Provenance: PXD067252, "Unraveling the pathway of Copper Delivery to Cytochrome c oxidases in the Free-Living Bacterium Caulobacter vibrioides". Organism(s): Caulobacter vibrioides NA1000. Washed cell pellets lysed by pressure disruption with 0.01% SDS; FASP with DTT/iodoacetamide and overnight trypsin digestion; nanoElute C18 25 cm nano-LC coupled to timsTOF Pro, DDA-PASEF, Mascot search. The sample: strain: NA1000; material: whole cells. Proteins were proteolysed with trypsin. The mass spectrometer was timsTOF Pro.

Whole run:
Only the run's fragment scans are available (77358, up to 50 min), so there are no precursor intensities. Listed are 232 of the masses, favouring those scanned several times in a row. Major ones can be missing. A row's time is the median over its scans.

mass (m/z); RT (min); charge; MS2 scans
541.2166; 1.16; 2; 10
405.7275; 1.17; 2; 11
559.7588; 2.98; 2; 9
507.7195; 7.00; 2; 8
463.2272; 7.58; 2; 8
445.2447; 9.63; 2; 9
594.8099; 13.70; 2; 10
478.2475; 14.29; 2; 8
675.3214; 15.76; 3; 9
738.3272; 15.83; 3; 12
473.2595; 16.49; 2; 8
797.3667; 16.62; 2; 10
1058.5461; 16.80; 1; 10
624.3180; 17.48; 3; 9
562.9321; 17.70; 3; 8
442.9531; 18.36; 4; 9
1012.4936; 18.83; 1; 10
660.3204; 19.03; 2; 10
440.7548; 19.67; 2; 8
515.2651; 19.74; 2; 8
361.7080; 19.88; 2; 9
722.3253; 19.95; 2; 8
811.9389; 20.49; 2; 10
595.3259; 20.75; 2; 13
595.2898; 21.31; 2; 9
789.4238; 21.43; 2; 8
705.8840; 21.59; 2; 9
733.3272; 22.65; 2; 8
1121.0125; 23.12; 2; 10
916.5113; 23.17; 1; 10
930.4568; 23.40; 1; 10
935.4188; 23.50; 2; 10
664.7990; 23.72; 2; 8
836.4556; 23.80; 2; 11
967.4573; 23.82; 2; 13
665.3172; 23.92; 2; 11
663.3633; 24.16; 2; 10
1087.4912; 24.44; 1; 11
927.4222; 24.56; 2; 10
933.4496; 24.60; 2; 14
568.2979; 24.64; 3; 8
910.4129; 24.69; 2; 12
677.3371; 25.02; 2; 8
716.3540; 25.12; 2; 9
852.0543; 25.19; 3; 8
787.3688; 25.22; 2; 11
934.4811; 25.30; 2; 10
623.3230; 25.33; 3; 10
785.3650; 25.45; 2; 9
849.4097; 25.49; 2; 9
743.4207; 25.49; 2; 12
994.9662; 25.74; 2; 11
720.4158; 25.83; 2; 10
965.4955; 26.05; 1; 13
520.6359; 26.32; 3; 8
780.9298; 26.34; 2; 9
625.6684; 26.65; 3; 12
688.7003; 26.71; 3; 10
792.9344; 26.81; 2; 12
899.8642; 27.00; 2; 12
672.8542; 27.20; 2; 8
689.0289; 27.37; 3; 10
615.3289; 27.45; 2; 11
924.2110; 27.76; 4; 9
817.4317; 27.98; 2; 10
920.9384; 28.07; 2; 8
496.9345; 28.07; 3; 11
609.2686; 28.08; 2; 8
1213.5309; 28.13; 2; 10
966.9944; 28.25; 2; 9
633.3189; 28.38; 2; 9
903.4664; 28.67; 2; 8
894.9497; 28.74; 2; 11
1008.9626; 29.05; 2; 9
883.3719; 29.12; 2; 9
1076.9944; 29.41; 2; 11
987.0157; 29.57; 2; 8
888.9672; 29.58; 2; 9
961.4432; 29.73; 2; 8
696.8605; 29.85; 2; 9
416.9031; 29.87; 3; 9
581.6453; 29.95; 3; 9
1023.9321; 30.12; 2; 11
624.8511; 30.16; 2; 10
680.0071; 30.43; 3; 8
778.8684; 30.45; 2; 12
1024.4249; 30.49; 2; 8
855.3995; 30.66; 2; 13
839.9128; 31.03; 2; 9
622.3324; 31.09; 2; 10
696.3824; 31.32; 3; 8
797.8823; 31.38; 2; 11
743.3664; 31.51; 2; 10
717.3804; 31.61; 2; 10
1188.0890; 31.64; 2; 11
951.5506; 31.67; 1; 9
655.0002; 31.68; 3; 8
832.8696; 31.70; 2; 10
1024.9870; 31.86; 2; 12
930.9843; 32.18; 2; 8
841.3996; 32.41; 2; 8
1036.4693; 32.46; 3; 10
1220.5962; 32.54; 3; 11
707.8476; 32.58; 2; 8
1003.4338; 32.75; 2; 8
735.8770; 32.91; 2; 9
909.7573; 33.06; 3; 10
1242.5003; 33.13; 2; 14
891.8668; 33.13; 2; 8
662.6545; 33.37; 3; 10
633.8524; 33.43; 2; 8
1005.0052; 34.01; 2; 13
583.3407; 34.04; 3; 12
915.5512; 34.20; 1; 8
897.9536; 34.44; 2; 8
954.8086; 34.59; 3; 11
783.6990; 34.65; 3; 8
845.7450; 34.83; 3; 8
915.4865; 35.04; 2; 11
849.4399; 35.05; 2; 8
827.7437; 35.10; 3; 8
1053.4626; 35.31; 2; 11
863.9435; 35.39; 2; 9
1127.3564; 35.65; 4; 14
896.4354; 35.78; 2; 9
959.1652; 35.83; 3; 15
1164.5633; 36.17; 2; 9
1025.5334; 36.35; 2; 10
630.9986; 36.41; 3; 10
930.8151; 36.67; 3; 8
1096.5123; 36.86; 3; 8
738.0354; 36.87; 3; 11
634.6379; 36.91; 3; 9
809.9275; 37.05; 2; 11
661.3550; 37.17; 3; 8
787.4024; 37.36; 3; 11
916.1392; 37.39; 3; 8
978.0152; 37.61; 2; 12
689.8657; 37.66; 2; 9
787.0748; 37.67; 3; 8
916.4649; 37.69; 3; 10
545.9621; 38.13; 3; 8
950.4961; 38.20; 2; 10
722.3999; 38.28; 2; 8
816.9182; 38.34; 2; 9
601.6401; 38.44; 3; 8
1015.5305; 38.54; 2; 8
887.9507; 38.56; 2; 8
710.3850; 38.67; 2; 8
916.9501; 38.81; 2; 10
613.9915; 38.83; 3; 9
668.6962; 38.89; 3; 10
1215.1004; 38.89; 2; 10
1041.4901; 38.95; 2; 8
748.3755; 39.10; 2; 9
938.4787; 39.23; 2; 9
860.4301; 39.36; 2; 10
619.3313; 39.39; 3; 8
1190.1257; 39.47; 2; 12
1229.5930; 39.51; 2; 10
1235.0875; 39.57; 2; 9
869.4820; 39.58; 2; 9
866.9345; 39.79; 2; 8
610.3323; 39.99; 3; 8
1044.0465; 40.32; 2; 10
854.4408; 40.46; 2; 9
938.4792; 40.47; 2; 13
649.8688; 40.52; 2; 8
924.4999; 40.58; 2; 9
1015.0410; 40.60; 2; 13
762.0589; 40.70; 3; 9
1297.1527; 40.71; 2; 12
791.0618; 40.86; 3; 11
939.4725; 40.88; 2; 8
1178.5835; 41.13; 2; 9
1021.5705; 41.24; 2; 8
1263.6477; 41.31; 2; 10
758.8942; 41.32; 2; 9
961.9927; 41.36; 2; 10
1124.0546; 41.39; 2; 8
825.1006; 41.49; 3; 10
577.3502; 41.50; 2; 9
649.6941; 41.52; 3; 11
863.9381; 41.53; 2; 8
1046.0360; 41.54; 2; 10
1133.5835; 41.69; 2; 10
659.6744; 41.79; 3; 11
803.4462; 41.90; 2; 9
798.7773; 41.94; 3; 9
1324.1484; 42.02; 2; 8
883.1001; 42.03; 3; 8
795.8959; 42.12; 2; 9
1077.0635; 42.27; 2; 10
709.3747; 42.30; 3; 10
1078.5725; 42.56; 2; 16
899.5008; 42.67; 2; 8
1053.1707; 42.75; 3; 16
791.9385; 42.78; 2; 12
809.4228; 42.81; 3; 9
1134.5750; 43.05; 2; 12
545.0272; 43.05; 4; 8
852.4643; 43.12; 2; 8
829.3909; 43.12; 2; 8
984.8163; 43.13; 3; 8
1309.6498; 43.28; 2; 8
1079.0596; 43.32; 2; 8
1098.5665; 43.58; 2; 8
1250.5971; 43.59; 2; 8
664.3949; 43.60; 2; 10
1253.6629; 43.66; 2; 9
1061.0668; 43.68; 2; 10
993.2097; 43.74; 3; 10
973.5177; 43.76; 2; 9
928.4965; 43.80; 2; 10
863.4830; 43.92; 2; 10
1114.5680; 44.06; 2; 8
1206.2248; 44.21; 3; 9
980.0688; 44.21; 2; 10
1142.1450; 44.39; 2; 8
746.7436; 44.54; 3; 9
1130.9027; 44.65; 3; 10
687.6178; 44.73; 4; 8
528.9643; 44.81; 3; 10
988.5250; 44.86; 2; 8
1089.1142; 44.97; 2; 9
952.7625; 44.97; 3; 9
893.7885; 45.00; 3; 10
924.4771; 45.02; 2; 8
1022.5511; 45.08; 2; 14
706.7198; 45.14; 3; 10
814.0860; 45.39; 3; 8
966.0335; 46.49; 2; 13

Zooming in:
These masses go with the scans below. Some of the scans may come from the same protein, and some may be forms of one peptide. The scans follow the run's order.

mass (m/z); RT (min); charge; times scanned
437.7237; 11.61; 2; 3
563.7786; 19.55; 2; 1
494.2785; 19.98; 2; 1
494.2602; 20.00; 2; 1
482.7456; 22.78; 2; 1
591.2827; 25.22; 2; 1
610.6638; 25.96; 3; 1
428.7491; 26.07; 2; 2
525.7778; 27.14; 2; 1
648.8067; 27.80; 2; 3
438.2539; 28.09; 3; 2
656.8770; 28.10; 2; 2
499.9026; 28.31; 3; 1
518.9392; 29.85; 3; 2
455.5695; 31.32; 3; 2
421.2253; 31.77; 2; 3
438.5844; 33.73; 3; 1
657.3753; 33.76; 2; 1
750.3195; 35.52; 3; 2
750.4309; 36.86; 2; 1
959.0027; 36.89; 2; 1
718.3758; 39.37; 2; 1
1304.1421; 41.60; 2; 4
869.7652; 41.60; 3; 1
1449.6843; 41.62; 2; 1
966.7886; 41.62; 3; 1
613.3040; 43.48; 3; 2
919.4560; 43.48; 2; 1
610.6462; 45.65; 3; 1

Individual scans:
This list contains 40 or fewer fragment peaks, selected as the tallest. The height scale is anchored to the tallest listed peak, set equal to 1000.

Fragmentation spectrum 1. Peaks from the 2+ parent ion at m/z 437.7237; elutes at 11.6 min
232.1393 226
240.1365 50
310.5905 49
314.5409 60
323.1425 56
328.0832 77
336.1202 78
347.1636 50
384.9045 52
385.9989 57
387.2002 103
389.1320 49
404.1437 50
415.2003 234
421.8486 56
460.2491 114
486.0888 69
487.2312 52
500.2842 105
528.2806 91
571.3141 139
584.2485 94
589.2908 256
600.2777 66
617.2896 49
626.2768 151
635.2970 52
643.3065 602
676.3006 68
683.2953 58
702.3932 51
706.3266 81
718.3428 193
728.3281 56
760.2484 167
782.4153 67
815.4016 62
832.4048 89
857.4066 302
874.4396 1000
Proposed peptides:
#1 REEIDGR (99%)
Source protein: Peptidase, M16 family (CCNA_03699, A0A0H3CC94)
Fragment assignments:
232.1393 226 y2
240.1365 50 unknown
310.5905 49 unknown
314.5409 60 unknown
323.1425 56 unknown
328.0832 77 unknown
336.1202 78 unknown
347.1636 50 y3
384.9045 52 unknown
385.9989 57 unknown
387.2002 103 a3
389.1320 49 unknown
404.1437 50 unknown
415.2003 234 b3
421.8486 56 unknown
460.2491 114 y4
486.0888 69 unknown
487.2312 52 unknown
500.2842 105 a4
528.2806 91 b4
571.3141 139 unknown
584.2485 94 unknown
589.2908 256 y5
600.2777 66 unknown
617.2896 49 unknown
626.2768 151 b5-NH3
635.2970 52 unknown
643.3065 602 b5
676.3006 68 unknown
683.2953 58 b6-NH3
702.3932 51 unknown
706.3266 81 unknown
718.3428 193 y6
728.3281 56 unknown
760.2484 167 unknown
782.4153 67 unknown
815.4016 62 unknown
832.4048 89 unknown
857.4066 302 unknown
874.4396 1000 prec

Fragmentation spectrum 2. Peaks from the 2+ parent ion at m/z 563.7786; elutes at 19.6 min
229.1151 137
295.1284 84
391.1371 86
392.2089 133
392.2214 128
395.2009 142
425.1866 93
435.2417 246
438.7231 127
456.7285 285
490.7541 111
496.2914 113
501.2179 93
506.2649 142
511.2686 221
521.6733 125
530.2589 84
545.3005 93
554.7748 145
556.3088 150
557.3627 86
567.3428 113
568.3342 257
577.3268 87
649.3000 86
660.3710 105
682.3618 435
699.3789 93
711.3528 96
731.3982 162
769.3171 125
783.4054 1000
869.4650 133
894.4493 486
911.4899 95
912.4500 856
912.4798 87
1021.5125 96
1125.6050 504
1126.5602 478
Proposed peptides: none found

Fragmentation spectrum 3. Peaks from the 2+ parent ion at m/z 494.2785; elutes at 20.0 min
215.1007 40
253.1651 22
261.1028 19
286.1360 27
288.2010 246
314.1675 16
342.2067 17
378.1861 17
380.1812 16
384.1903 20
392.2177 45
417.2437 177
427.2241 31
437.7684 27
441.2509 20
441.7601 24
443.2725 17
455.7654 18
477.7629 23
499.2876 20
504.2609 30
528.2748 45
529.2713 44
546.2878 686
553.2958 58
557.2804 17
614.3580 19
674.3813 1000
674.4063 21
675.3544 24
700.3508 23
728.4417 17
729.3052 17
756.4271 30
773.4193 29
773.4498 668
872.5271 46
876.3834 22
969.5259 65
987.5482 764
Proposed peptides:
#1 DVVKEELR (99%)
Source protein: Peptidase, M16 family (CCNA_03699, A0A0H3CC94)
Fragment assignments:
215.1007 40 b2
253.1651 22 unknown
261.1028 19 unknown
286.1360 27 unknown
288.2010 246 y2
314.1675 16 b3
342.2067 17 unknown
378.1861 17 unknown
380.1812 16 unknown
384.1903 20 unknown
392.2177 45 unknown
417.2437 177 y3
427.2241 31 unknown
437.7684 27 unknown
441.2509 20 unknown
441.7601 24 unknown
443.2725 17 unknown
455.7654 18 unknown
477.7629 23 unknown
499.2876 20 unknown
504.2609 30 unknown
528.2748 45 y4-H2O
529.2713 44 unknown
546.2878 686 y4
553.2958 58 b5-H2O
557.2804 17 unknown
614.3580 19 unknown
674.3813 1000 y5
674.4063 21 unknown
675.3544 24 unknown
700.3508 23 b6
728.4417 17 unknown
729.3052 17 unknown
756.4271 30 y6-NH3
773.4193 29 unknown
773.4498 668 y6
872.5271 46 y7
876.3834 22 unknown
969.5259 65 unknown
987.5482 764 prec

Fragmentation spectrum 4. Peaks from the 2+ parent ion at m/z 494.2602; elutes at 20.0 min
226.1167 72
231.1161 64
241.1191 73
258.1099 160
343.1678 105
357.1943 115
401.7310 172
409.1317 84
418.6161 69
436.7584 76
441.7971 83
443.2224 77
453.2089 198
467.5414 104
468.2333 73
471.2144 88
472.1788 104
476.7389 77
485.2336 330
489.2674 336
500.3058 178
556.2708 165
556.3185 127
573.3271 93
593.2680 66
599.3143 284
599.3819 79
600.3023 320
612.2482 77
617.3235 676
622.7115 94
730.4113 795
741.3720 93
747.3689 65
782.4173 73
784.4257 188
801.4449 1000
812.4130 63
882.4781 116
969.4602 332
Proposed peptides:
#1 DAALQNEVK (99%)
Source protein: Na(+)/H(+) antiporter NhaA (nhaA, Q9AAZ2)
Fragment assignments:
226.1167 72 unknown
231.1161 64 unknown
241.1191 73 unknown
258.1099 160 b3
343.1678 105 unknown
357.1943 115 y6-NH3(2+)
401.7310 172 unknown
409.1317 84 unknown
418.6161 69 unknown
436.7584 76 unknown
441.7971 83 unknown
443.2224 77 unknown
453.2089 198 unknown
467.5414 104 unknown
468.2333 73 unknown
471.2144 88 unknown
472.1788 104 unknown
476.7389 77 unknown
485.2336 330 internal-LQNE
489.2674 336 y4
500.3058 178 unknown
556.2708 165 unknown
556.3185 127 unknown
573.3271 93 unknown
593.2680 66 unknown
599.3143 284 y5-H2O
599.3819 79 unknown
600.3023 320 y5-NH3
612.2482 77 unknown
617.3235 676 y5
622.7115 94 unknown
730.4113 795 y6
741.3720 93 unknown
747.3689 65 unknown
782.4173 73 unknown
784.4257 188 y7-NH3
801.4449 1000 y7
812.4130 63 unknown
882.4781 116 unknown
969.4602 332 unknown

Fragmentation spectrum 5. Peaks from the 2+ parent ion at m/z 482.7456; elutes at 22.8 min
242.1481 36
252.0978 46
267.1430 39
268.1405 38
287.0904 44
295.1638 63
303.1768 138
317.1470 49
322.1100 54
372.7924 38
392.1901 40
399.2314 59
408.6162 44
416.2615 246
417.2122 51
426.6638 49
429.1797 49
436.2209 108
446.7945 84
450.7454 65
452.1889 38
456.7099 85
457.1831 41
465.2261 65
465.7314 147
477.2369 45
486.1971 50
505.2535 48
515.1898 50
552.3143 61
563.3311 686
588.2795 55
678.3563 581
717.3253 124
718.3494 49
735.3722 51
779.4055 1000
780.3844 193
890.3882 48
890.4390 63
Proposed peptides:
#1 GQTDFIQR (99%)
Source protein: Cyclopropane-fatty-acyl-phospholipid synthase (CCNA_01494, A0A0H3C6R6)
Fragment assignments:
242.1481 36 internal-IQ
252.0978 46 unknown
267.1430 39 unknown
268.1405 38 unknown
287.0904 44 unknown
295.1638 63 unknown
303.1768 138 y2
317.1470 49 unknown
322.1100 54 unknown
372.7924 38 unknown
392.1901 40 unknown
399.2314 59 y3-NH3
408.6162 44 unknown
416.2615 246 y3
417.2122 51 unknown
426.6638 49 unknown
429.1797 49 unknown
436.2209 108 unknown
446.7945 84 unknown
450.7454 65 unknown
452.1889 38 unknown
456.7099 85 unknown
457.1831 41 unknown
465.2261 65 unknown
465.7314 147 unknown
477.2369 45 internal-TDFI
486.1971 50 unknown
505.2535 48 unknown
515.1898 50 unknown
552.3143 61 unknown
563.3311 686 y4
588.2795 55 unknown
678.3563 581 y5
717.3253 124 unknown
718.3494 49 unknown
735.3722 51 unknown
779.4055 1000 y6
780.3844 193 unknown
890.3882 48 unknown
890.4390 63 y7-NH3

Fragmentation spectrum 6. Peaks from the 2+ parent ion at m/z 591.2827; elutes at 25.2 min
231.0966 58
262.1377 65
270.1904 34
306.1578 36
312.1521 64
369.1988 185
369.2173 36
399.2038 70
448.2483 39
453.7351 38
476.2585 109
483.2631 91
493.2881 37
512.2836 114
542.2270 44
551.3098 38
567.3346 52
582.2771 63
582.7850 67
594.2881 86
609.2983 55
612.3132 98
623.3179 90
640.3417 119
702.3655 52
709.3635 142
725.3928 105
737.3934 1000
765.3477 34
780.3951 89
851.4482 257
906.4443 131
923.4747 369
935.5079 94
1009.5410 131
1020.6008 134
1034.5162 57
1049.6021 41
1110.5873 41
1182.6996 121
Proposed peptides:
#1 EEWPQLHDK (99%)
Source protein: Alpha-methylacyl-CoA racemase (CCNA_01917, A0A0H3C7Q8)
Fragment assignments:
231.0966 58 a2
262.1377 65 y2
270.1904 34 unknown
306.1578 36 unknown
312.1521 64 unknown
369.1988 185 y6(2+)
369.2173 36 unknown
399.2038 70 y3
448.2483 39 unknown
453.7351 38 y7-NH3(2+)
476.2585 109 internal-PQLH
483.2631 91 unknown
493.2881 37 unknown
512.2836 114 y4
542.2270 44 b4
551.3098 38 unknown
567.3346 52 unknown
582.2771 63 prec-H2O(2+)
582.7850 67 unknown
594.2881 86 unknown
609.2983 55 unknown
612.3132 98 unknown
623.3179 90 y5-NH3
640.3417 119 y5
702.3655 52 unknown
709.3635 142 unknown
725.3928 105 unknown
737.3934 1000 y6
765.3477 34 b6-H2O
780.3951 89 unknown
851.4482 257 unknown
906.4443 131 y7-NH3
923.4747 369 y7
935.5079 94 unknown
1009.5410 131 unknown
1020.6008 134 unknown
1034.5162 57 y8-H2O
1049.6021 41 unknown
1110.5873 41 unknown
1182.6996 121 unknown
Another precursor seems to contribute: VKGGAHITGGGLIENPPR, charge 3, m/z 591.67; its peaks: 612.3132 is y5, 725.3928 is y6, 935.5079 is b11, 1009.5410 is y10, 1110.5873 is y11

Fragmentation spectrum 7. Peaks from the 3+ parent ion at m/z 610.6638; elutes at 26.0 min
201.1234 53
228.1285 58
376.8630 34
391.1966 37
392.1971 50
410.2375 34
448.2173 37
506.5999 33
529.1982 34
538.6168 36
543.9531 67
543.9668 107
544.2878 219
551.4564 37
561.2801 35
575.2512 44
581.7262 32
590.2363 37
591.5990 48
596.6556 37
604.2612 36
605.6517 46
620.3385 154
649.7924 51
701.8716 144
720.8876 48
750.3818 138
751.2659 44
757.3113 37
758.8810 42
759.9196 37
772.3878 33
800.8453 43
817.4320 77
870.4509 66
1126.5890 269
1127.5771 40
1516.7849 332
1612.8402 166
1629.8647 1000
Proposed peptides:
#1 TVINYLPEKDRPAGEK (90%)
Source protein: Peptidase, M16 family (CCNA_03699, A0A0H3CC94)
Fragment assignments:
201.1234 53 b2
228.1285 58 unknown
376.8630 34 unknown
391.1966 37 internal-INY
392.1971 50 unknown
410.2375 34 b4-H2O
448.2173 37 unknown
506.5999 33 unknown
529.1982 34 unknown
538.6168 36 unknown
543.9531 67 unknown
543.9668 107 unknown
544.2878 219 unknown
551.4564 37 unknown
561.2801 35 unknown
575.2512 44 unknown
581.7262 32 unknown
590.2363 37 unknown
591.5990 48 unknown
596.6556 37 unknown
604.2612 36 unknown
605.6517 46 unknown
620.3385 154 y11(2+)
649.7924 51 unknown
701.8716 144 y12(2+)
720.8876 48 unknown
750.3818 138 y13-NH3(2+)
751.2659 44 unknown
757.3113 37 unknown
758.8810 42 unknown
759.9196 37 unknown
772.3878 33 y7
800.8453 43 unknown
817.4320 77 unknown
870.4509 66 unknown
1126.5890 269 y10
1127.5771 40 unknown
1516.7849 332 y13
1612.8402 166 y14-NH3
1629.8647 1000 y14

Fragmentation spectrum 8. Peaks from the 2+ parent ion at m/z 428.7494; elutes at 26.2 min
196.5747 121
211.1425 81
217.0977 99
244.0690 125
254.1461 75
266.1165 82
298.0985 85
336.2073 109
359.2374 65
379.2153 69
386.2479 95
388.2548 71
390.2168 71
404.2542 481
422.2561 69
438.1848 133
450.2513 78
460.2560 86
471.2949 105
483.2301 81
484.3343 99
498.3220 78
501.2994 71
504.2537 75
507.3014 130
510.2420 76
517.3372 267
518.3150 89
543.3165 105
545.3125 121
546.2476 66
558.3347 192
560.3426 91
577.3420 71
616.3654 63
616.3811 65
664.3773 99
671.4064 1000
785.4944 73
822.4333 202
Proposed peptides:
#1 GQGPLSGLK (90%)
Source protein: Alpha-methylacyl-CoA racemase (CCNA_01917, A0A0H3C7Q8)
Fragment assignments:
196.5747 121 unknown
211.1425 81 unknown
217.0977 99 unknown
244.0690 125 unknown
254.1461 75 unknown
266.1165 82 unknown
298.0985 85 unknown
336.2073 109 y7(2+)
359.2374 65 unknown
379.2153 69 unknown
386.2479 95 unknown
388.2548 71 unknown
390.2168 71 unknown
404.2542 481 y4
422.2561 69 unknown
438.1848 133 unknown
450.2513 78 unknown
460.2560 86 unknown
471.2949 105 unknown
483.2301 81 unknown
484.3343 99 unknown
498.3220 78 unknown
501.2994 71 unknown
504.2537 75 unknown
507.3014 130 unknown
510.2420 76 unknown
517.3372 267 y5
518.3150 89 unknown
543.3165 105 unknown
545.3125 121 unknown
546.2476 66 unknown
558.3347 192 unknown
560.3426 91 unknown
577.3420 71 unknown
616.3654 63 unknown
616.3811 65 unknown
664.3773 99 unknown
671.4064 1000 y7
785.4944 73 unknown
822.4333 202 unknown

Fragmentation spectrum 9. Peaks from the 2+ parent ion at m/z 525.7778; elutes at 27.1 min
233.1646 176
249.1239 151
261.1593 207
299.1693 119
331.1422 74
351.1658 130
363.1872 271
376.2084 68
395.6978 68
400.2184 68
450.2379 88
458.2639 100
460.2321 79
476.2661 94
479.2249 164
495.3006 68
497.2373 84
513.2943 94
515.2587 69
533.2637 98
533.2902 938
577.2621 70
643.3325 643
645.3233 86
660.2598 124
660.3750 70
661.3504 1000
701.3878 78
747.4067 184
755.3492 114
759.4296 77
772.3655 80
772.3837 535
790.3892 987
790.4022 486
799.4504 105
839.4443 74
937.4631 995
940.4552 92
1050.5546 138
Proposed peptides:
#1 LFEQGLSEK (99%)
Source protein: Cyclopropane-fatty-acyl-phospholipid synthase (CCNA_01494, A0A0H3C6R6)
Fragment assignments:
233.1646 176 a2
249.1239 151 unknown
261.1593 207 b2
299.1693 119 internal-QGL
331.1422 74 unknown
351.1658 130 unknown
363.1872 271 y3
376.2084 68 unknown
395.6978 68 y7(2+)
400.2184 68 unknown
450.2379 88 unknown
458.2639 100 y4-H2O
460.2321 79 y8-H2O(2+)
476.2661 94 y4
479.2249 164 unknown
495.3006 68 unknown
497.2373 84 unknown
513.2943 94 unknown
515.2587 69 unknown
533.2637 98 unknown
533.2902 938 y5
577.2621 70 unknown
643.3325 643 y6-H2O
645.3233 86 unknown
660.2598 124 unknown
660.3750 70 unknown
661.3504 1000 y6
701.3878 78 unknown
747.4067 184 unknown
755.3492 114 unknown
759.4296 77 unknown
772.3655 80 unknown
772.3837 535 y7-H2O
790.3892 987 y7
790.4022 486 unknown
799.4504 105 unknown
839.4443 74 unknown
937.4631 995 y8
940.4552 92 unknown
1050.5546 138 unknown

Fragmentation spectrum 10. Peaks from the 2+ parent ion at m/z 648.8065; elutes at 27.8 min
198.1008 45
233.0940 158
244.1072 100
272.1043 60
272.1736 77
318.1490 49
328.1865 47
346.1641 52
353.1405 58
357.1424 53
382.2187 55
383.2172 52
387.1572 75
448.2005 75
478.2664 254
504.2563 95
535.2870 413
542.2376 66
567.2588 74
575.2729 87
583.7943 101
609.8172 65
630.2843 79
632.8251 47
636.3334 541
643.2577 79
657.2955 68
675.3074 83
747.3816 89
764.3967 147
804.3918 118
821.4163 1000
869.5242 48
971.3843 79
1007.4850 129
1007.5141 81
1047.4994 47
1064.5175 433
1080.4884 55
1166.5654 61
Proposed peptides:
#1 MTGWGQTGPYAK (99%)
Source protein: Alpha-methylacyl-CoA racemase (CCNA_01917, A0A0H3C7Q8)
Fragment assignments:
198.1008 45 unknown
233.0940 158 b2
244.1072 100 internal-GW
272.1043 60 b3-H2O
272.1736 77 unknown
318.1490 49 unknown
328.1865 47 unknown
346.1641 52 unknown
353.1405 58 unknown
357.1424 53 unknown
382.2187 55 unknown
383.2172 52 unknown
387.1572 75 unknown
448.2005 75 unknown
478.2664 254 y4
504.2563 95 y9(2+)
535.2870 413 y5
542.2376 66 unknown
567.2588 74 unknown
575.2729 87 unknown
583.7943 101 unknown
609.8172 65 unknown
630.2843 79 unknown
632.8251 47 unknown
636.3334 541 y6
643.2577 79 b6-H2O
657.2955 68 unknown
675.3074 83 unknown
747.3816 89 y7-NH3
764.3967 147 y7
804.3918 118 y8-NH3
821.4163 1000 y8
869.5242 48 unknown
971.3843 79 unknown
1007.4850 129 y9
1007.5141 81 unknown
1047.4994 47 y10-NH3
1064.5175 433 y10
1080.4884 55 unknown
1166.5654 61 unknown

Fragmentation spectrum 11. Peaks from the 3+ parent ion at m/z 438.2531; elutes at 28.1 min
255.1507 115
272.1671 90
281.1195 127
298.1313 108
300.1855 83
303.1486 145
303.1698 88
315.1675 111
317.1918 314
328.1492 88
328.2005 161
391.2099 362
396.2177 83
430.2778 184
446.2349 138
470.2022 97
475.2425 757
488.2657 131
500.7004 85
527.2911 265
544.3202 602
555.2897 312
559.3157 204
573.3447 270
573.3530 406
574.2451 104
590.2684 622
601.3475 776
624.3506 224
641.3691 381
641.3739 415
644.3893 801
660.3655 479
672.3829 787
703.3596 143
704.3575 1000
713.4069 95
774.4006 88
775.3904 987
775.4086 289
Proposed peptides:
#1 YRAPLAPNIAAR (90%)
#2 YRAPLAPNLAAR (10%)
Source protein: ATP-dependent dethiobiotin synthetase BioD (bioD, B8GVE1)
Fragment assignments, taking the likeliest candidate:
255.1507 115 unknown
272.1671 90 unknown
281.1195 127 unknown
298.1313 108 unknown
300.1855 83 unknown
303.1486 145 b2-NH3
303.1698 88 unknown
315.1675 111 unknown
317.1918 314 y3
328.1492 88 unknown
328.2005 161 unknown
391.2099 362 b3
396.2177 83 unknown
430.2778 184 y4
446.2349 138 unknown
470.2022 97 unknown
475.2425 757 unknown
488.2657 131 b4
500.7004 85 unknown
527.2911 265 y5-NH3
544.3202 602 y5
555.2897 312 unknown
559.3157 204 unknown
573.3447 270 unknown
573.3530 406 a5
574.2451 104 unknown
590.2684 622 unknown
601.3475 776 b5
624.3506 224 y6-NH3
641.3691 381 unknown
641.3739 415 y6
644.3893 801 a6
660.3655 479 unknown
672.3829 787 b6
703.3596 143 unknown
704.3575 1000 unknown
713.4069 95 unknown
774.4006 88 unknown
775.3904 987 unknown
775.4086 289 unknown

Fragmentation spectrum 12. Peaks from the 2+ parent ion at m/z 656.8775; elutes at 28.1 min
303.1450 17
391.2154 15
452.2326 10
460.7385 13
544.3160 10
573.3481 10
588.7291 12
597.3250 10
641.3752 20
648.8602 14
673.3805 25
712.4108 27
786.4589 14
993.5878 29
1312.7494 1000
Same neutral mass as scan 11, at another charge and at about the same time. The peaks in common include that scan's b3, y5 and y6.
Proposed peptides:
#1 YRAPLAPNIAAR (80%)
#2 YRAPLAPNLAAR (10%)
Source protein: ATP-dependent dethiobiotin synthetase BioD (bioD, B8GVE1)
Fragment assignments, taking the likeliest candidate:
303.1450 17 b2-NH3
391.2154 15 b3
452.2326 10 unknown
460.7385 13 unknown
544.3160 10 y5
573.3481 10 unknown
588.7291 12 unknown
597.3250 10 unknown
641.3752 20 y6
648.8602 14 unknown
673.3805 25 unknown
712.4108 27 y7
786.4589 14 unknown
993.5878 29 y10
1312.7494 1000 prec

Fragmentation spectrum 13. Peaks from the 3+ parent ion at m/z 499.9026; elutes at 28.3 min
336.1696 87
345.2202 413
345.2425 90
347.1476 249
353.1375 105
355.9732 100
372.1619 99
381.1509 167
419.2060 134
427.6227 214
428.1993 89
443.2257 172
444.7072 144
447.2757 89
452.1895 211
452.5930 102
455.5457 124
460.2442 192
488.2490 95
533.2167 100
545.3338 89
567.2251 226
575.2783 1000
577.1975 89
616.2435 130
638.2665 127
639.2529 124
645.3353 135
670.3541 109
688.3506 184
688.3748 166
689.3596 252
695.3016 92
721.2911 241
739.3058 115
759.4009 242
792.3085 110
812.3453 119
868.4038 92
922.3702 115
Proposed peptides:
#1 DHQADATALDDLGR (99%)
Source protein: Na(+)/H(+) antiporter NhaA (nhaA, Q9AAZ2)
Fragment assignments:
336.1696 87 y6-NH3(2+)
345.2202 413 y3
345.2425 90 unknown
347.1476 249 unknown
353.1375 105 unknown
355.9732 100 unknown
372.1619 99 unknown
381.1509 167 b3
419.2060 134 unknown
427.6227 214 unknown
428.1993 89 unknown
443.2257 172 y4-NH3
444.7072 144 unknown
447.2757 89 unknown
452.1895 211 b4
452.5930 102 unknown
455.5457 124 unknown
460.2442 192 y4
488.2490 95 unknown
533.2167 100 unknown
545.3338 89 unknown
567.2251 226 b5
575.2783 1000 y5
577.1975 89 unknown
616.2435 130 unknown
638.2665 127 unknown
639.2529 124 unknown
645.3353 135 unknown
670.3541 109 y6-H2O
688.3506 184 y6
688.3748 166 unknown
689.3596 252 unknown
695.3016 92 unknown
721.2911 241 b7-H2O
739.3058 115 b7
759.4009 242 y7
792.3085 110 unknown
812.3453 119 unknown
868.4038 92 unknown
922.3702 115 unknown

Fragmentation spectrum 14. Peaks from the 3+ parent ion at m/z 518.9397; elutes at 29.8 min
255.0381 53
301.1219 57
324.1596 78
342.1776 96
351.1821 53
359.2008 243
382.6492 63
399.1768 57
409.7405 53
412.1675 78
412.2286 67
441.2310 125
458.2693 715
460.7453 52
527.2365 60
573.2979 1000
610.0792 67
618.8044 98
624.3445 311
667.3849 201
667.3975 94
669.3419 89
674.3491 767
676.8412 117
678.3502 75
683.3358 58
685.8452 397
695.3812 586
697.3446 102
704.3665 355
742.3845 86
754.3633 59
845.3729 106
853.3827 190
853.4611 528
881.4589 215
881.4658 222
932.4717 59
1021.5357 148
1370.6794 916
Proposed peptides:
#1 ALGRPEAWTDVSPR (99%)
Source protein: ATP-dependent dethiobiotin synthetase BioD (bioD, B8GVE1)
Fragment assignments:
255.0381 53 unknown
301.1219 57 unknown
324.1596 78 unknown
342.1776 96 y3-NH3
351.1821 53 unknown
359.2008 243 y3
382.6492 63 unknown
399.1768 57 unknown
409.7405 53 unknown
412.1675 78 unknown
412.2286 67 unknown
441.2310 125 b8(2+)
458.2693 715 y4
460.7453 52 unknown
527.2365 60 unknown
573.2979 1000 y5
610.0792 67 unknown
618.8044 98 unknown
624.3445 311 b6
667.3849 201 a7
667.3975 94 unknown
669.3419 89 unknown
674.3491 767 y6
676.8412 117 y12-H2O(2+)
678.3502 75 b7-NH3
683.3358 58 unknown
685.8452 397 y12(2+)
695.3812 586 b7
697.3446 102 unknown
704.3665 355 unknown
742.3845 86 y13(2+)
754.3633 59 unknown
845.3729 106 unknown
853.3827 190 unknown
853.4611 528 a8
881.4589 215 unknown
881.4658 222 b8
932.4717 59 unknown
1021.5357 148 unknown
1370.6794 916 y12

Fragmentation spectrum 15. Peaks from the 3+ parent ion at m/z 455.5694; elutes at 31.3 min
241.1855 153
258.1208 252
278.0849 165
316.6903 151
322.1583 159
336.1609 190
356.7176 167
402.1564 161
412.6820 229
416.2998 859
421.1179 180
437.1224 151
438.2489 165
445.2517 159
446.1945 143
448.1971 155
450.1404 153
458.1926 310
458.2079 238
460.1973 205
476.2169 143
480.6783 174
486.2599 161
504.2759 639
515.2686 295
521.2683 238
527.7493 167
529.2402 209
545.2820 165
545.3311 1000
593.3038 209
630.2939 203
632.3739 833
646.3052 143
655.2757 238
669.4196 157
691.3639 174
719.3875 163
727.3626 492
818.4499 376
Proposed peptides:
#1 QFEAAWSEIRK (99%)
Source protein: Cyclopropane-fatty-acyl-phospholipid synthase (CCNA_01494, A0A0H3C6R6)
Fragment assignments:
241.1855 153 unknown
258.1208 252 b2-H2O
278.0849 165 unknown
316.6903 151 y5(2+)
322.1583 159 unknown
336.1609 190 unknown
356.7176 167 unknown
402.1564 161 unknown
412.6820 229 unknown
416.2998 859 y3
421.1179 180 unknown
437.1224 151 unknown
438.2489 165 unknown
445.2517 159 y7(2+)
446.1945 143 unknown
448.1971 155 unknown
450.1404 153 unknown
458.1926 310 unknown
458.2079 238 b4-H2O
460.1973 205 unknown
476.2169 143 b4
480.6783 174 unknown
486.2599 161 unknown
504.2759 639 unknown
515.2686 295 unknown
521.2683 238 unknown
527.7493 167 unknown
529.2402 209 b5-H2O
545.2820 165 y9(2+)
545.3311 1000 y4
593.3038 209 unknown
630.2939 203 unknown
632.3739 833 y5
646.3052 143 unknown
655.2757 238 unknown
669.4196 157 unknown
691.3639 174 unknown
719.3875 163 unknown
727.3626 492 unknown
818.4499 376 y6

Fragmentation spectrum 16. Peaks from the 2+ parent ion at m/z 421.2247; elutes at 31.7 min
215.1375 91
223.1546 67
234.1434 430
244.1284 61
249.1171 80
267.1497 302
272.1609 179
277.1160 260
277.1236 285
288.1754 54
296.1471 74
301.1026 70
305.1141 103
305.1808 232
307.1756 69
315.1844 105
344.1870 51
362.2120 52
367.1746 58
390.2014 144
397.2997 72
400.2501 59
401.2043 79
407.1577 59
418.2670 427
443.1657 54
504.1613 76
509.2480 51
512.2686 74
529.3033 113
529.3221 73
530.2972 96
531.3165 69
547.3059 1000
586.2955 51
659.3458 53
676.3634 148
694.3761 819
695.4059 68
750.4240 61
Proposed peptides:
#1 FFEIASK (99%)
Source protein: 3-hydroxyisobutyrate dehydrogenase (CCNA_01416, A0A0H3C9B4)
Fragment assignments:
215.1375 91 unknown
223.1546 67 unknown
234.1434 430 y2
244.1284 61 unknown
249.1171 80 unknown
267.1497 302 a2
272.1609 179 internal-IAS
277.1160 260 internal-FE
277.1236 285 unknown
288.1754 54 unknown
296.1471 74 unknown
301.1026 70 unknown
305.1141 103 unknown
305.1808 232 y3
307.1756 69 unknown
315.1844 105 unknown
344.1870 51 unknown
362.2120 52 unknown
367.1746 58 unknown
390.2014 144 internal-FEI
397.2997 72 unknown
400.2501 59 y4-H2O
401.2043 79 internal-EIAS
407.1577 59 unknown
418.2670 427 y4
443.1657 54 unknown
504.1613 76 unknown
509.2480 51 unknown
512.2686 74 unknown
529.3033 113 y5-H2O
529.3221 73 unknown
530.2972 96 unknown
531.3165 69 unknown
547.3059 1000 y5
586.2955 51 unknown
659.3458 53 unknown
676.3634 148 y6-H2O
694.3761 819 y6
695.4059 68 unknown
750.4240 61 unknown

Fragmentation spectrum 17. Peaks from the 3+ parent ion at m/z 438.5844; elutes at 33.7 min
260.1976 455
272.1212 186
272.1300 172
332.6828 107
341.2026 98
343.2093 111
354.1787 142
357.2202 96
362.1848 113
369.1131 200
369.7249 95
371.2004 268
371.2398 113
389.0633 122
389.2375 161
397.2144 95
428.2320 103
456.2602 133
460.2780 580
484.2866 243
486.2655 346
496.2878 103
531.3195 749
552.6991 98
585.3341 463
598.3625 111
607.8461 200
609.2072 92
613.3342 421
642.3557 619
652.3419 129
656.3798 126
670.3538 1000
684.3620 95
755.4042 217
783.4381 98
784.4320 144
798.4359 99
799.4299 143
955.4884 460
Proposed peptides:
#1 VDRLEGLAAEIK (99%)
Source protein: Ketoacyl reductase hetN (hetN, A0A0H3C620)
Fragment assignments:
260.1976 455 y2
272.1212 186 unknown
272.1300 172 unknown
332.6828 107 unknown
341.2026 98 unknown
343.2093 111 a3
354.1787 142 b3-NH3
357.2202 96 unknown
362.1848 113 unknown
369.1131 200 unknown
369.7249 95 unknown
371.2004 268 b3
371.2398 113 unknown
389.0633 122 unknown
389.2375 161 y3
397.2144 95 unknown
428.2320 103 unknown
456.2602 133 internal-RLEG
460.2780 580 y4
484.2866 243 b4
486.2655 346 unknown
496.2878 103 unknown
531.3195 749 y5
552.6991 98 unknown
585.3341 463 a5
598.3625 111 unknown
607.8461 200 y11(2+)
609.2072 92 unknown
613.3342 421 b5
642.3557 619 a6
652.3419 129 b6-H2O
656.3798 126 unknown
670.3538 1000 b6
684.3620 95 unknown
755.4042 217 unknown
783.4381 98 b7
784.4320 144 unknown
798.4359 99 unknown
799.4299 143 unknown
955.4884 460 unknown

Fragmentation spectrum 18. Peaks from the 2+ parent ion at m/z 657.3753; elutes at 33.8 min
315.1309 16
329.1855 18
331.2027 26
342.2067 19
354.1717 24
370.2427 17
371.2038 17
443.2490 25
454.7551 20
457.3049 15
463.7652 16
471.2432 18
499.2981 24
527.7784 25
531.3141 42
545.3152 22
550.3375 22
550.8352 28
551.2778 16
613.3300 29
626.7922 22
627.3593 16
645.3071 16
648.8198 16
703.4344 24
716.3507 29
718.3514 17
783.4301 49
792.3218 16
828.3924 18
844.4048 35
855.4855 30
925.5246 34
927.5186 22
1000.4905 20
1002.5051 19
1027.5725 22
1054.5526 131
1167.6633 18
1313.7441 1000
The same neutral mass as scan 17, in a different charge state and at about the same time. The peaks in common include that scan's b3, b5, b7 and y5.
Proposed peptides:
#1 VDRLEGLAAEIK (99%)
Source protein: Ketoacyl reductase hetN (hetN, A0A0H3C620)
Fragment assignments:
315.1309 16 unknown
329.1855 18 unknown
331.2027 26 unknown
342.2067 19 y7-H2O(2+)
354.1717 24 b3-NH3
370.2427 17 unknown
371.2038 17 b3
443.2490 25 y4-NH3
454.7551 20 unknown
457.3049 15 unknown
463.7652 16 y9-NH3(2+)
471.2432 18 unknown
499.2981 24 unknown
527.7784 25 b10(2+)
531.3141 42 y5
545.3152 22 unknown
550.3375 22 unknown
550.8352 28 unknown
551.2778 16 unknown
613.3300 29 b5
626.7922 22 unknown
627.3593 16 unknown
645.3071 16 unknown
648.8198 16 unknown
703.4344 24 unknown
716.3507 29 unknown
718.3514 17 unknown
783.4301 49 b7
792.3218 16 unknown
828.3924 18 unknown
844.4048 35 unknown
855.4855 30 unknown
925.5246 34 unknown
927.5186 22 unknown
1000.4905 20 unknown
1002.5051 19 unknown
1027.5725 22 unknown
1054.5526 131 b10
1167.6633 18 unknown
1313.7441 1000 prec

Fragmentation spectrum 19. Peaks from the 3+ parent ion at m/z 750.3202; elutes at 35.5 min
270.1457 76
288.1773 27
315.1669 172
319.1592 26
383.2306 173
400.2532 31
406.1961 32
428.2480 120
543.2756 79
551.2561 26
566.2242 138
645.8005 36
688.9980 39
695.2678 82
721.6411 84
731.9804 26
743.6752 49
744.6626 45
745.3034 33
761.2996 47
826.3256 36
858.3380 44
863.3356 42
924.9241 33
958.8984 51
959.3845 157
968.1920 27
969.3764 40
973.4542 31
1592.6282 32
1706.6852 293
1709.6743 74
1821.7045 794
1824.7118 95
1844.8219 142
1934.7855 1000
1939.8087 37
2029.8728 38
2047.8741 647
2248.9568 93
Proposed peptides:
#1 SNLLDGGAHFYDTYEC[Carbamidomethyl]SDGK (99%)
Source protein: Alpha-methylacyl-CoA racemase (CCNA_01917, A0A0H3C7Q8)
Fragment assignments:
270.1457 76 unknown
288.1773 27 unknown
315.1669 172 b3
319.1592 26 y3
383.2306 173 unknown
400.2532 31 a4
406.1961 32 y4
428.2480 120 b4
543.2756 79 b5
551.2561 26 unknown
566.2242 138 y5
645.8005 36 b12(2+)
688.9980 39 unknown
695.2678 82 y6
721.6411 84 unknown
731.9804 26 unknown
743.6752 49 unknown
744.6626 45 unknown
745.3034 33 unknown
761.2996 47 y12(2+)
826.3256 36 unknown
858.3380 44 y7
863.3356 42 unknown
924.9241 33 unknown
958.8984 51 y17-H2O(2+)
959.3845 157 y8
968.1920 27 unknown
969.3764 40 unknown
973.4542 31 unknown
1592.6282 32 y13
1706.6852 293 y15
1709.6743 74 unknown
1821.7045 794 y16
1824.7118 95 unknown
1844.8219 142 unknown
1934.7855 1000 y17
1939.8087 37 unknown
2029.8728 38 y18-H2O
2047.8741 647 y18
2248.9568 93 prec

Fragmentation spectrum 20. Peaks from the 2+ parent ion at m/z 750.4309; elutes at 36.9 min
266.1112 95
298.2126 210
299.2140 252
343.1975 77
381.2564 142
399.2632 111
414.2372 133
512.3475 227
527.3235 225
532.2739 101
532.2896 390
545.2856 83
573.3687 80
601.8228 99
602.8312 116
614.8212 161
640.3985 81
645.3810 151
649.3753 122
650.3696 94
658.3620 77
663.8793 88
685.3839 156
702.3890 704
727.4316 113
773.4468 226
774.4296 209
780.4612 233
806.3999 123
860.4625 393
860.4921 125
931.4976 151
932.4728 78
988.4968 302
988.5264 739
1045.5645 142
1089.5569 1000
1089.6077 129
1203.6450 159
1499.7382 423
Proposed peptides:
#1 LALITGASAGIGAASAR (99%)
Source protein: Ketoacyl reductase hetN (hetN, A0A0H3C620)
Fragment assignments:
266.1112 95 unknown
298.2126 210 b3
299.2140 252 unknown
343.1975 77 internal-ITGA
381.2564 142 unknown
399.2632 111 internal-ALIT
414.2372 133 unknown
512.3475 227 b5
527.3235 225 unknown
532.2739 101 unknown
532.2896 390 y6
545.2856 83 y13(2+)
573.3687 80 unknown
601.8228 99 y14(2+)
602.8312 116 unknown
614.8212 161 unknown
640.3985 81 b7
645.3810 151 unknown
649.3753 122 y15-H2O(2+)
650.3696 94 unknown
658.3620 77 y15(2+)
663.8793 88 unknown
685.3839 156 y16-NH3(2+)
702.3890 704 y8
727.4316 113 b8
773.4468 226 unknown
774.4296 209 unknown
780.4612 233 b9-H2O
806.3999 123 unknown
860.4625 393 y10
860.4921 125 unknown
931.4976 151 y11
932.4728 78 unknown
988.4968 302 unknown
988.5264 739 y12
1045.5645 142 unknown
1089.5569 1000 y13
1089.6077 129 unknown
1203.6450 159 unknown
1499.7382 423 unknown

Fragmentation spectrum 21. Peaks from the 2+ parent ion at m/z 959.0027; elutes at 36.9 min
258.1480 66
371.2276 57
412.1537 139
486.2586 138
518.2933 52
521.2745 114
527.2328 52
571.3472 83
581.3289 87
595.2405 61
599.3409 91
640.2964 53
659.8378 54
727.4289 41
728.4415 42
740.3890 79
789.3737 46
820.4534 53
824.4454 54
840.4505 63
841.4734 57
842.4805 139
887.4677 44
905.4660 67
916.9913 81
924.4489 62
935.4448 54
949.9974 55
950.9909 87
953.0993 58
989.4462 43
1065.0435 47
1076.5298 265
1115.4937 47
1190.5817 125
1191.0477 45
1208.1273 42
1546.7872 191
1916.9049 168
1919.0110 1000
Proposed peptides:
#1 SVALDLKNPESIETC[Carbamidomethyl]LK (90%)
Source protein: Alpha-methylacyl-CoA racemase (CCNA_01917, A0A0H3C7Q8)
Fragment assignments:
258.1480 66 b3
371.2276 57 b4
412.1537 139 unknown
486.2586 138 b5
518.2933 52 unknown
521.2745 114 y4
527.2328 52 unknown
571.3472 83 a6
581.3289 87 b6-H2O
595.2405 61 unknown
599.3409 91 b6
640.2964 53 unknown
659.8378 54 y11(2+)
727.4289 41 b7
728.4415 42 unknown
740.3890 79 b14-H2O(2+)
789.3737 46 unknown
820.4534 53 unknown
824.4454 54 b8-NH3
840.4505 63 unknown
841.4734 57 b8
842.4805 139 unknown
887.4677 44 unknown
905.4660 67 unknown
916.9913 81 unknown
924.4489 62 unknown
935.4448 54 unknown
949.9974 55 prec-H2O(2+)
950.9909 87 unknown
953.0993 58 unknown
989.4462 43 unknown
1065.0435 47 unknown
1076.5298 265 y9
1115.4937 47 unknown
1190.5817 125 y10
1191.0477 45 unknown
1208.1273 42 unknown
1546.7872 191 y13
1916.9049 168 unknown
1919.0110 1000 unknown

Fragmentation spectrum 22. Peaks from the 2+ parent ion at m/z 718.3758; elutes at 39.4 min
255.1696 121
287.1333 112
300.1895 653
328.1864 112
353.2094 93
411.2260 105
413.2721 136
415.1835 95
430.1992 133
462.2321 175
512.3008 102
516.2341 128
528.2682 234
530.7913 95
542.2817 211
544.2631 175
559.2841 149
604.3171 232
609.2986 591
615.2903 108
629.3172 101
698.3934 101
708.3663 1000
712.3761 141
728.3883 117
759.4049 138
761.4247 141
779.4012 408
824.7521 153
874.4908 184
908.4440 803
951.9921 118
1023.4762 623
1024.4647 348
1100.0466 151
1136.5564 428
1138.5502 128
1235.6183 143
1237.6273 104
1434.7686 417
Proposed peptides:
#1 SLVIDEAVFASER (99%)
Source protein: Peptidase, M16 family (CCNA_03699, A0A0H3CC94)
Fragment assignments:
255.1696 121 unknown
287.1333 112 y2-NH3
300.1895 653 b3
328.1864 112 internal-VID
353.2094 93 unknown
411.2260 105 unknown
413.2721 136 b4
415.1835 95 internal-DEAV
430.1992 133 unknown
462.2321 175 y4
512.3008 102 unknown
516.2341 128 unknown
528.2682 234 unknown
530.7913 95 unknown
542.2817 211 unknown
544.2631 175 unknown
559.2841 149 unknown
604.3171 232 unknown
609.2986 591 y5
615.2903 108 unknown
629.3172 101 unknown
698.3934 101 unknown
708.3663 1000 y6
712.3761 141 unknown
728.3883 117 b7
759.4049 138 unknown
761.4247 141 unknown
779.4012 408 y7
824.7521 153 unknown
874.4908 184 unknown
908.4440 803 y8
951.9921 118 unknown
1023.4762 623 y9
1024.4647 348 unknown
1100.0466 151 unknown
1136.5564 428 y10
1138.5502 128 unknown
1235.6183 143 y11
1237.6273 104 unknown
1434.7686 417 unknown

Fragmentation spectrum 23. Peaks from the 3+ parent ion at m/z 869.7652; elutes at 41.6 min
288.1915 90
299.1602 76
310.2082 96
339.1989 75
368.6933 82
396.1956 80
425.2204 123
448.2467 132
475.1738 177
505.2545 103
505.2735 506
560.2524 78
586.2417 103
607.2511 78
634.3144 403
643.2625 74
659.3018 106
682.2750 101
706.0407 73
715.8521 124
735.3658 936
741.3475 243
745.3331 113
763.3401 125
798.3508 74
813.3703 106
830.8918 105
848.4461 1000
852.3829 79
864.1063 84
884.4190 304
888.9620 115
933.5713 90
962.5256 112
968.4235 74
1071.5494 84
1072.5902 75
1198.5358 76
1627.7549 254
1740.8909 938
Proposed peptides:
#1 GGASSDPAGLAGTSSLTSELLTEGTATR (90%)
Source protein: Peptidase, M16 family (CCNA_03699, A0A0H3CC94)
Fragment assignments:
288.1915 90 unknown
299.1602 76 unknown
310.2082 96 unknown
339.1989 75 unknown
368.6933 82 unknown
396.1956 80 unknown
425.2204 123 unknown
448.2467 132 y4
475.1738 177 b6
505.2545 103 unknown
505.2735 506 y5
560.2524 78 unknown
586.2417 103 unknown
607.2511 78 unknown
634.3144 403 y6
643.2625 74 b8
659.3018 106 unknown
682.2750 101 b9-H2O
706.0407 73 unknown
715.8521 124 unknown
735.3658 936 y7
741.3475 243 unknown
745.3331 113 unknown
763.3401 125 unknown
798.3508 74 unknown
813.3703 106 b10
830.8918 105 unknown
848.4461 1000 y8
852.3829 79 unknown
864.1063 84 unknown
884.4190 304 b11
888.9620 115 y18-H2O(2+)
933.5713 90 unknown
962.5256 112 unknown
968.4235 74 unknown
1071.5494 84 unknown
1072.5902 75 unknown
1198.5358 76 b15-H2O
1627.7549 254 unknown
1740.8909 938 unknown

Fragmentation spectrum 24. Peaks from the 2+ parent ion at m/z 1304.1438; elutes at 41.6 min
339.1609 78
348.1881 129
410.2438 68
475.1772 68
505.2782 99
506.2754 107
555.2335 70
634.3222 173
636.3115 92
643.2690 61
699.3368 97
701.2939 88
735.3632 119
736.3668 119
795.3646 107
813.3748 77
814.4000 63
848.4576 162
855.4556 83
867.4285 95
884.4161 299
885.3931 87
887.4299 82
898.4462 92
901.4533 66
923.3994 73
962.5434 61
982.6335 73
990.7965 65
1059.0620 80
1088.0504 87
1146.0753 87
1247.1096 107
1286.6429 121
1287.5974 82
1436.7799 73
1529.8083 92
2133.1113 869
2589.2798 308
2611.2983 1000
Same neutral mass as scan 23, at another charge and at about the same time. Recurring here: scan 23's b6, b8, b10, b11, y5, y6, y7 and y8.
Proposed peptides:
#1 GGASSDPAGLAGTSSLTSELLTEGTATR (90%)
Source protein: Peptidase, M16 family (CCNA_03699, A0A0H3CC94)
Fragment assignments:
339.1609 78 unknown
348.1881 129 unknown
410.2438 68 internal-PAGLA
475.1772 68 b6
505.2782 99 y5
506.2754 107 unknown
555.2335 70 unknown
634.3222 173 y6
636.3115 92 unknown
643.2690 61 b8
699.3368 97 unknown
701.2939 88 unknown
735.3632 119 y7
736.3668 119 unknown
795.3646 107 b10-H2O
813.3748 77 b10
814.4000 63 unknown
848.4576 162 y8
855.4556 83 unknown
867.4285 95 unknown
884.4161 299 b11
885.3931 87 unknown
887.4299 82 unknown
898.4462 92 unknown
901.4533 66 unknown
923.3994 73 unknown
962.5434 61 unknown
982.6335 73 unknown
990.7965 65 unknown
1059.0620 80 unknown
1088.0504 87 unknown
1146.0753 87 unknown
1247.1096 107 y26(2+)
1286.6429 121 unknown
1287.5974 82 unknown
1436.7799 73 unknown
1529.8083 92 unknown
2133.1113 869 y22
2589.2798 308 unknown
2611.2983 1000 unknown

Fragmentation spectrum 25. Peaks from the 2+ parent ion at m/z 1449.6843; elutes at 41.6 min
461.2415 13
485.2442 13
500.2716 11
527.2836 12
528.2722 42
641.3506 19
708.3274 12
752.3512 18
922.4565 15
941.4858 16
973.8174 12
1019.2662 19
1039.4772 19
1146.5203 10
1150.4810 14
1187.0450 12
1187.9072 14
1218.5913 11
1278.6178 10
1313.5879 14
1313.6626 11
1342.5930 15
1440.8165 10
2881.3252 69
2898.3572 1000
Proposed peptides:
#1 EVDALINNAGYGLPGTYDATSWEDQAK (60%)
#2 something unlisted (40%)
Source protein: Ketoacyl reductase hetN (hetN, A0A0H3C620), if the peptide is right
Fragment assignments:
461.2415 13 y4
485.2442 13 unknown
500.2716 11 unknown
527.2836 12 unknown
528.2722 42 b5
641.3506 19 b6
708.3274 12 unknown
752.3512 18 unknown
922.4565 15 b9-H2O
941.4858 16 unknown
973.8174 12 unknown
1019.2662 19 unknown
1039.4772 19 unknown
1146.5203 10 unknown
1150.4810 14 y10
1187.0450 12 unknown
1187.9072 14 unknown
1218.5913 11 unknown
1278.6178 10 unknown
1313.5879 14 y11
1313.6626 11 b13-NH3
1342.5930 15 unknown
1440.8165 10 unknown
2881.3252 69 unknown
2898.3572 1000 prec

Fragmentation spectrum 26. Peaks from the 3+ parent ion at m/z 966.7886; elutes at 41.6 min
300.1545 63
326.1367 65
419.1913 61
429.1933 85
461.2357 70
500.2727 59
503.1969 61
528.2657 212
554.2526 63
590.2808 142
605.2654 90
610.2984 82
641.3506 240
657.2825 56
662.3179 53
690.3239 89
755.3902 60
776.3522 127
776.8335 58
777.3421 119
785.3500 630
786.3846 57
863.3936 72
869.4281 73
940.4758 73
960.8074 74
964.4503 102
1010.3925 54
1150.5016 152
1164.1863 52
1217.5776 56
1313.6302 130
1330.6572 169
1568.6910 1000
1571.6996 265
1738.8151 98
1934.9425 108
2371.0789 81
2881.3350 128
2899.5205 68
Proposed peptides:
#1 EVDALINNAGYGLPGTYDATSWEDQAK (99%)
Source protein: Ketoacyl reductase hetN (hetN, A0A0H3C620)
Fragment assignments:
300.1545 63 internal-DAL
326.1367 65 b3-H2O
419.1913 61 internal-PGTY
429.1933 85 unknown
461.2357 70 y4
500.2727 59 a5
503.1969 61 unknown
528.2657 212 b5
554.2526 63 unknown
590.2808 142 y5
605.2654 90 unknown
610.2984 82 unknown
641.3506 240 b6
657.2825 56 y11(2+)
662.3179 53 unknown
690.3239 89 unknown
755.3902 60 b7
776.3522 127 y6
776.8335 58 unknown
777.3421 119 unknown
785.3500 630 unknown
786.3846 57 unknown
863.3936 72 y7
869.4281 73 b8
940.4758 73 b9
960.8074 74 unknown
964.4503 102 y8
1010.3925 54 unknown
1150.5016 152 y10
1164.1863 52 unknown
1217.5776 56 b12
1313.6302 130 b13-NH3
1330.6572 169 b13
1568.6910 1000 y14
1571.6996 265 unknown
1738.8151 98 y16
1934.9425 108 b19
2371.0789 81 y22
2881.3350 128 unknown
2899.5205 68 unknown

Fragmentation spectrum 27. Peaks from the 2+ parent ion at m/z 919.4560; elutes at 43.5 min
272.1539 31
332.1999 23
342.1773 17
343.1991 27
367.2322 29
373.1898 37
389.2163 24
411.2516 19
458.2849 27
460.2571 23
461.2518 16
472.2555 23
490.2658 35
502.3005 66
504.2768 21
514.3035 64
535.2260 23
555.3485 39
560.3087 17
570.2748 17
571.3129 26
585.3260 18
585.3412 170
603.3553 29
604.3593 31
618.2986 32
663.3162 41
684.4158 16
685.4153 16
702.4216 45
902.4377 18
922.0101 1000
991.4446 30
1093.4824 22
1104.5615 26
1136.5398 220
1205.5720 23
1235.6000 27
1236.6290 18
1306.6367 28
Proposed peptides:
#1 FLQLMLTSVC[Carbamidomethyl]EMTHK (90%)
Source protein: Ketoacyl reductase hetN (hetN, A0A0H3C620)
Fragment assignments:
272.1539 31 unknown
332.1999 23 unknown
342.1773 17 unknown
343.1991 27 unknown
367.2322 29 unknown
373.1898 37 unknown
389.2163 24 b3
411.2516 19 unknown
458.2849 27 unknown
460.2571 23 unknown
461.2518 16 unknown
472.2555 23 unknown
490.2658 35 unknown
502.3005 66 b4
504.2768 21 unknown
514.3035 64 unknown
535.2260 23 unknown
555.3485 39 unknown
560.3087 17 unknown
570.2748 17 unknown
571.3129 26 unknown
585.3260 18 unknown
585.3412 170 unknown
603.3553 29 unknown
604.3593 31 unknown
618.2986 32 unknown
663.3162 41 unknown
684.4158 16 unknown
685.4153 16 unknown
702.4216 45 unknown
902.4377 18 unknown
922.0101 1000 unknown
991.4446 30 y8
1093.4824 22 unknown
1104.5615 26 unknown
1136.5398 220 unknown
1205.5720 23 y10
1235.6000 27 unknown
1236.6290 18 unknown
1306.6367 28 unknown

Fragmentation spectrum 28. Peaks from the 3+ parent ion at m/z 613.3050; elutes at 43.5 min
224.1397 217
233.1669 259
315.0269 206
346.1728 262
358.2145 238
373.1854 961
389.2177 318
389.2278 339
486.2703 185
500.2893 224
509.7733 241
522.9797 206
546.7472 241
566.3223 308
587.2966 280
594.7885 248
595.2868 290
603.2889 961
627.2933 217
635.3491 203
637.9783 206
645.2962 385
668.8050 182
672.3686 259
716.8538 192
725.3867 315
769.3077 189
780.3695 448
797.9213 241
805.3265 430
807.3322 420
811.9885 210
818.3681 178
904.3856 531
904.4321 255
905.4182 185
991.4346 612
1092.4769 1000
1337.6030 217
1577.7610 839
Proposed peptides:
#1 FLQLMLTSVC[Carbamidomethyl]EMTHK (99%)
Source protein: Ketoacyl reductase hetN (hetN, A0A0H3C620)
Fragment assignments:
224.1397 217 unknown
233.1669 259 a2
315.0269 206 unknown
346.1728 262 unknown
358.2145 238 internal-LML
373.1854 961 unknown
389.2177 318 b3
389.2278 339 unknown
486.2703 185 internal-LQLM
500.2893 224 unknown
509.7733 241 unknown
522.9797 206 unknown
546.7472 241 y9(2+)
566.3223 308 unknown
587.2966 280 unknown
594.7885 248 unknown
595.2868 290 unknown
603.2889 961 y10(2+)
627.2933 217 y5-H2O
635.3491 203 unknown
637.9783 206 unknown
645.2962 385 y5
668.8050 182 y11(2+)
672.3686 259 unknown
716.8538 192 unknown
725.3867 315 unknown
769.3077 189 unknown
780.3695 448 y13-H2O(2+)
797.9213 241 unknown
805.3265 430 y6
807.3322 420 unknown
811.9885 210 unknown
818.3681 178 unknown
904.3856 531 y7
904.4321 255 unknown
905.4182 185 unknown
991.4346 612 y8
1092.4769 1000 y9
1337.6030 217 unknown
1577.7610 839 y13

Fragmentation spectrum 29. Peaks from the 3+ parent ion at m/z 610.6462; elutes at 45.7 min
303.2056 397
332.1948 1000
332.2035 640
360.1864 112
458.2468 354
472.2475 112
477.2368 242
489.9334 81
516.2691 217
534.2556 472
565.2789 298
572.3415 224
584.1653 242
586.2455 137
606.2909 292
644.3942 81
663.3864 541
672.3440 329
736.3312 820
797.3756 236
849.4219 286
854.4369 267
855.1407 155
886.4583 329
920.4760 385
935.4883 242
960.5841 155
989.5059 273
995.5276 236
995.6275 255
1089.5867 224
Proposed peptides:
#1 IVPDDWALALMASQGSR (90%)
Source protein: Ketoacyl reductase hetN (hetN, A0A0H3C620)
Fragment assignments:
303.2056 397 unknown
332.1948 1000 unknown
332.2035 640 unknown
360.1864 112 unknown
458.2468 354 unknown
472.2475 112 unknown
477.2368 242 unknown
489.9334 81 unknown
516.2691 217 unknown
534.2556 472 y5
565.2789 298 unknown
572.3415 224 unknown
584.1653 242 unknown
586.2455 137 unknown
606.2909 292 unknown
644.3942 81 unknown
663.3864 541 unknown
672.3440 329 unknown
736.3312 820 y7
797.3756 236 b7
849.4219 286 y8
854.4369 267 unknown
855.1407 155 unknown
886.4583 329 unknown
920.4760 385 y9
935.4883 242 unknown
960.5841 155 unknown
989.5059 273 unknown
995.5276 236 unknown
995.6275 255 unknown
1089.5867 224 unknown

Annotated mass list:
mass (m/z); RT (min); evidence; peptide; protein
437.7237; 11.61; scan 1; REEIDGR; Peptidase, M16 family (A0A0H3CC94)
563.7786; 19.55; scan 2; not assigned; -
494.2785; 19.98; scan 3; DVVKEELR; Peptidase, M16 family (A0A0H3CC94)
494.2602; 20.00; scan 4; DAALQNEVK; nhaA
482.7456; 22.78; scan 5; GQTDFIQR; Cyclopropane-fatty-acyl-phospholipid synthase (A0A0H3C6R6)
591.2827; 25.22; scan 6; EEWPQLHDK; Alpha-methylacyl-CoA racemase (A0A0H3C7Q8)
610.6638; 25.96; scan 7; TVINYLPEKDRPAGEK; Peptidase, M16 family (A0A0H3CC94)
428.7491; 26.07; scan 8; GQGPLSGLK; Alpha-methylacyl-CoA racemase (A0A0H3C7Q8)
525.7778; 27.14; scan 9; LFEQGLSEK; Cyclopropane-fatty-acyl-phospholipid synthase (A0A0H3C6R6)
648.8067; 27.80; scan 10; MTGWGQTGPYAK; Alpha-methylacyl-CoA racemase (A0A0H3C7Q8)
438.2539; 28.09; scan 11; YRAPLAPNIAAR; bioD
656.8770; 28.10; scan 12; YRAPLAPNIAAR (I or L uncertain); bioD
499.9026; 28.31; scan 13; DHQADATALDDLGR; nhaA
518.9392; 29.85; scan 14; ALGRPEAWTDVSPR; bioD
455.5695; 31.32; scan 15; QFEAAWSEIRK; Cyclopropane-fatty-acyl-phospholipid synthase (A0A0H3C6R6)
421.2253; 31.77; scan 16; FFEIASK; 3-hydroxyisobutyrate dehydrogenase (A0A0H3C9B4)
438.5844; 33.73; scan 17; VDRLEGLAAEIK; hetN
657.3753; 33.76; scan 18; VDRLEGLAAEIK; hetN
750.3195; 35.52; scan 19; SNLLDGGAHFYDTYEC[Carbamidomethyl]SDGK; Alpha-methylacyl-CoA racemase (A0A0H3C7Q8)
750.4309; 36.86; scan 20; LALITGASAGIGAASAR; hetN
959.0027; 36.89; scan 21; SVALDLKNPESIETC[Carbamidomethyl]LK; Alpha-methylacyl-CoA racemase (A0A0H3C7Q8)
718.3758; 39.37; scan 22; SLVIDEAVFASER; Peptidase, M16 family (A0A0H3CC94)
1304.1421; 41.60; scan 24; GGASSDPAGLAGTSSLTSELLTEGTATR; Peptidase, M16 family (A0A0H3CC94)
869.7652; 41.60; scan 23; GGASSDPAGLAGTSSLTSELLTEGTATR; Peptidase, M16 family (A0A0H3CC94)
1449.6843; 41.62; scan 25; EVDALINNAGYGLPGTYDATSWEDQAK (uncertain); hetN, if the peptide is right
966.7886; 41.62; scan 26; EVDALINNAGYGLPGTYDATSWEDQAK; hetN
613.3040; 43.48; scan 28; FLQLMLTSVC[Carbamidomethyl]EMTHK; hetN
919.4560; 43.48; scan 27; FLQLMLTSVC[Carbamidomethyl]EMTHK; hetN
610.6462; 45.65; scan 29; IVPDDWALALMASQGSR; hetN

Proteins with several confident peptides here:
- Scans 1, 3, 7, 22, 23 and 24: 5 peptides of Peptidase, M16 family (CCNA_03699, A0A0H3CC94). These scans cover residues 151-171, 398-404, 450-465 and 539-566 of its 948 residues.
- Scans 4 and 13: 2 peptides of Na(+)/H(+) antiporter NhaA (nhaA, Q9AAZ2). These scans cover residues 355-363 and 396-409 of its 413 residues.
- Scans 5, 9 and 15: 3 peptides of Cyclopropane-fatty-acyl-phospholipid synthase (CCNA_01494, A0A0H3C6R6). These scans cover residues 240-248, 314-321 and 366-376 of its 413 residues.
- Scans 6, 8, 10, 19 and 21: 5 peptides of Alpha-methylacyl-CoA racemase (CCNA_01917, A0A0H3C7Q8). These scans cover residues 2-10, 57-73, 112-123, 214-233 and 266-274 of its 375 residues.
- Scans 11, 12 and 14: 2 peptides of ATP-dependent dethiobiotin synthetase BioD (bioD, B8GVE1). These scans cover residues 59-72 and 74-85 of its 219 residues.
- Scans 17, 18, 20, 26, 27, 28 and 29: 5 peptides of Ketoacyl reductase hetN (hetN, A0A0H3C620). These scans cover residues 5-21, 37-48, 81-122 and 246-262 of its 266 residues. Scan 25 may belong here too.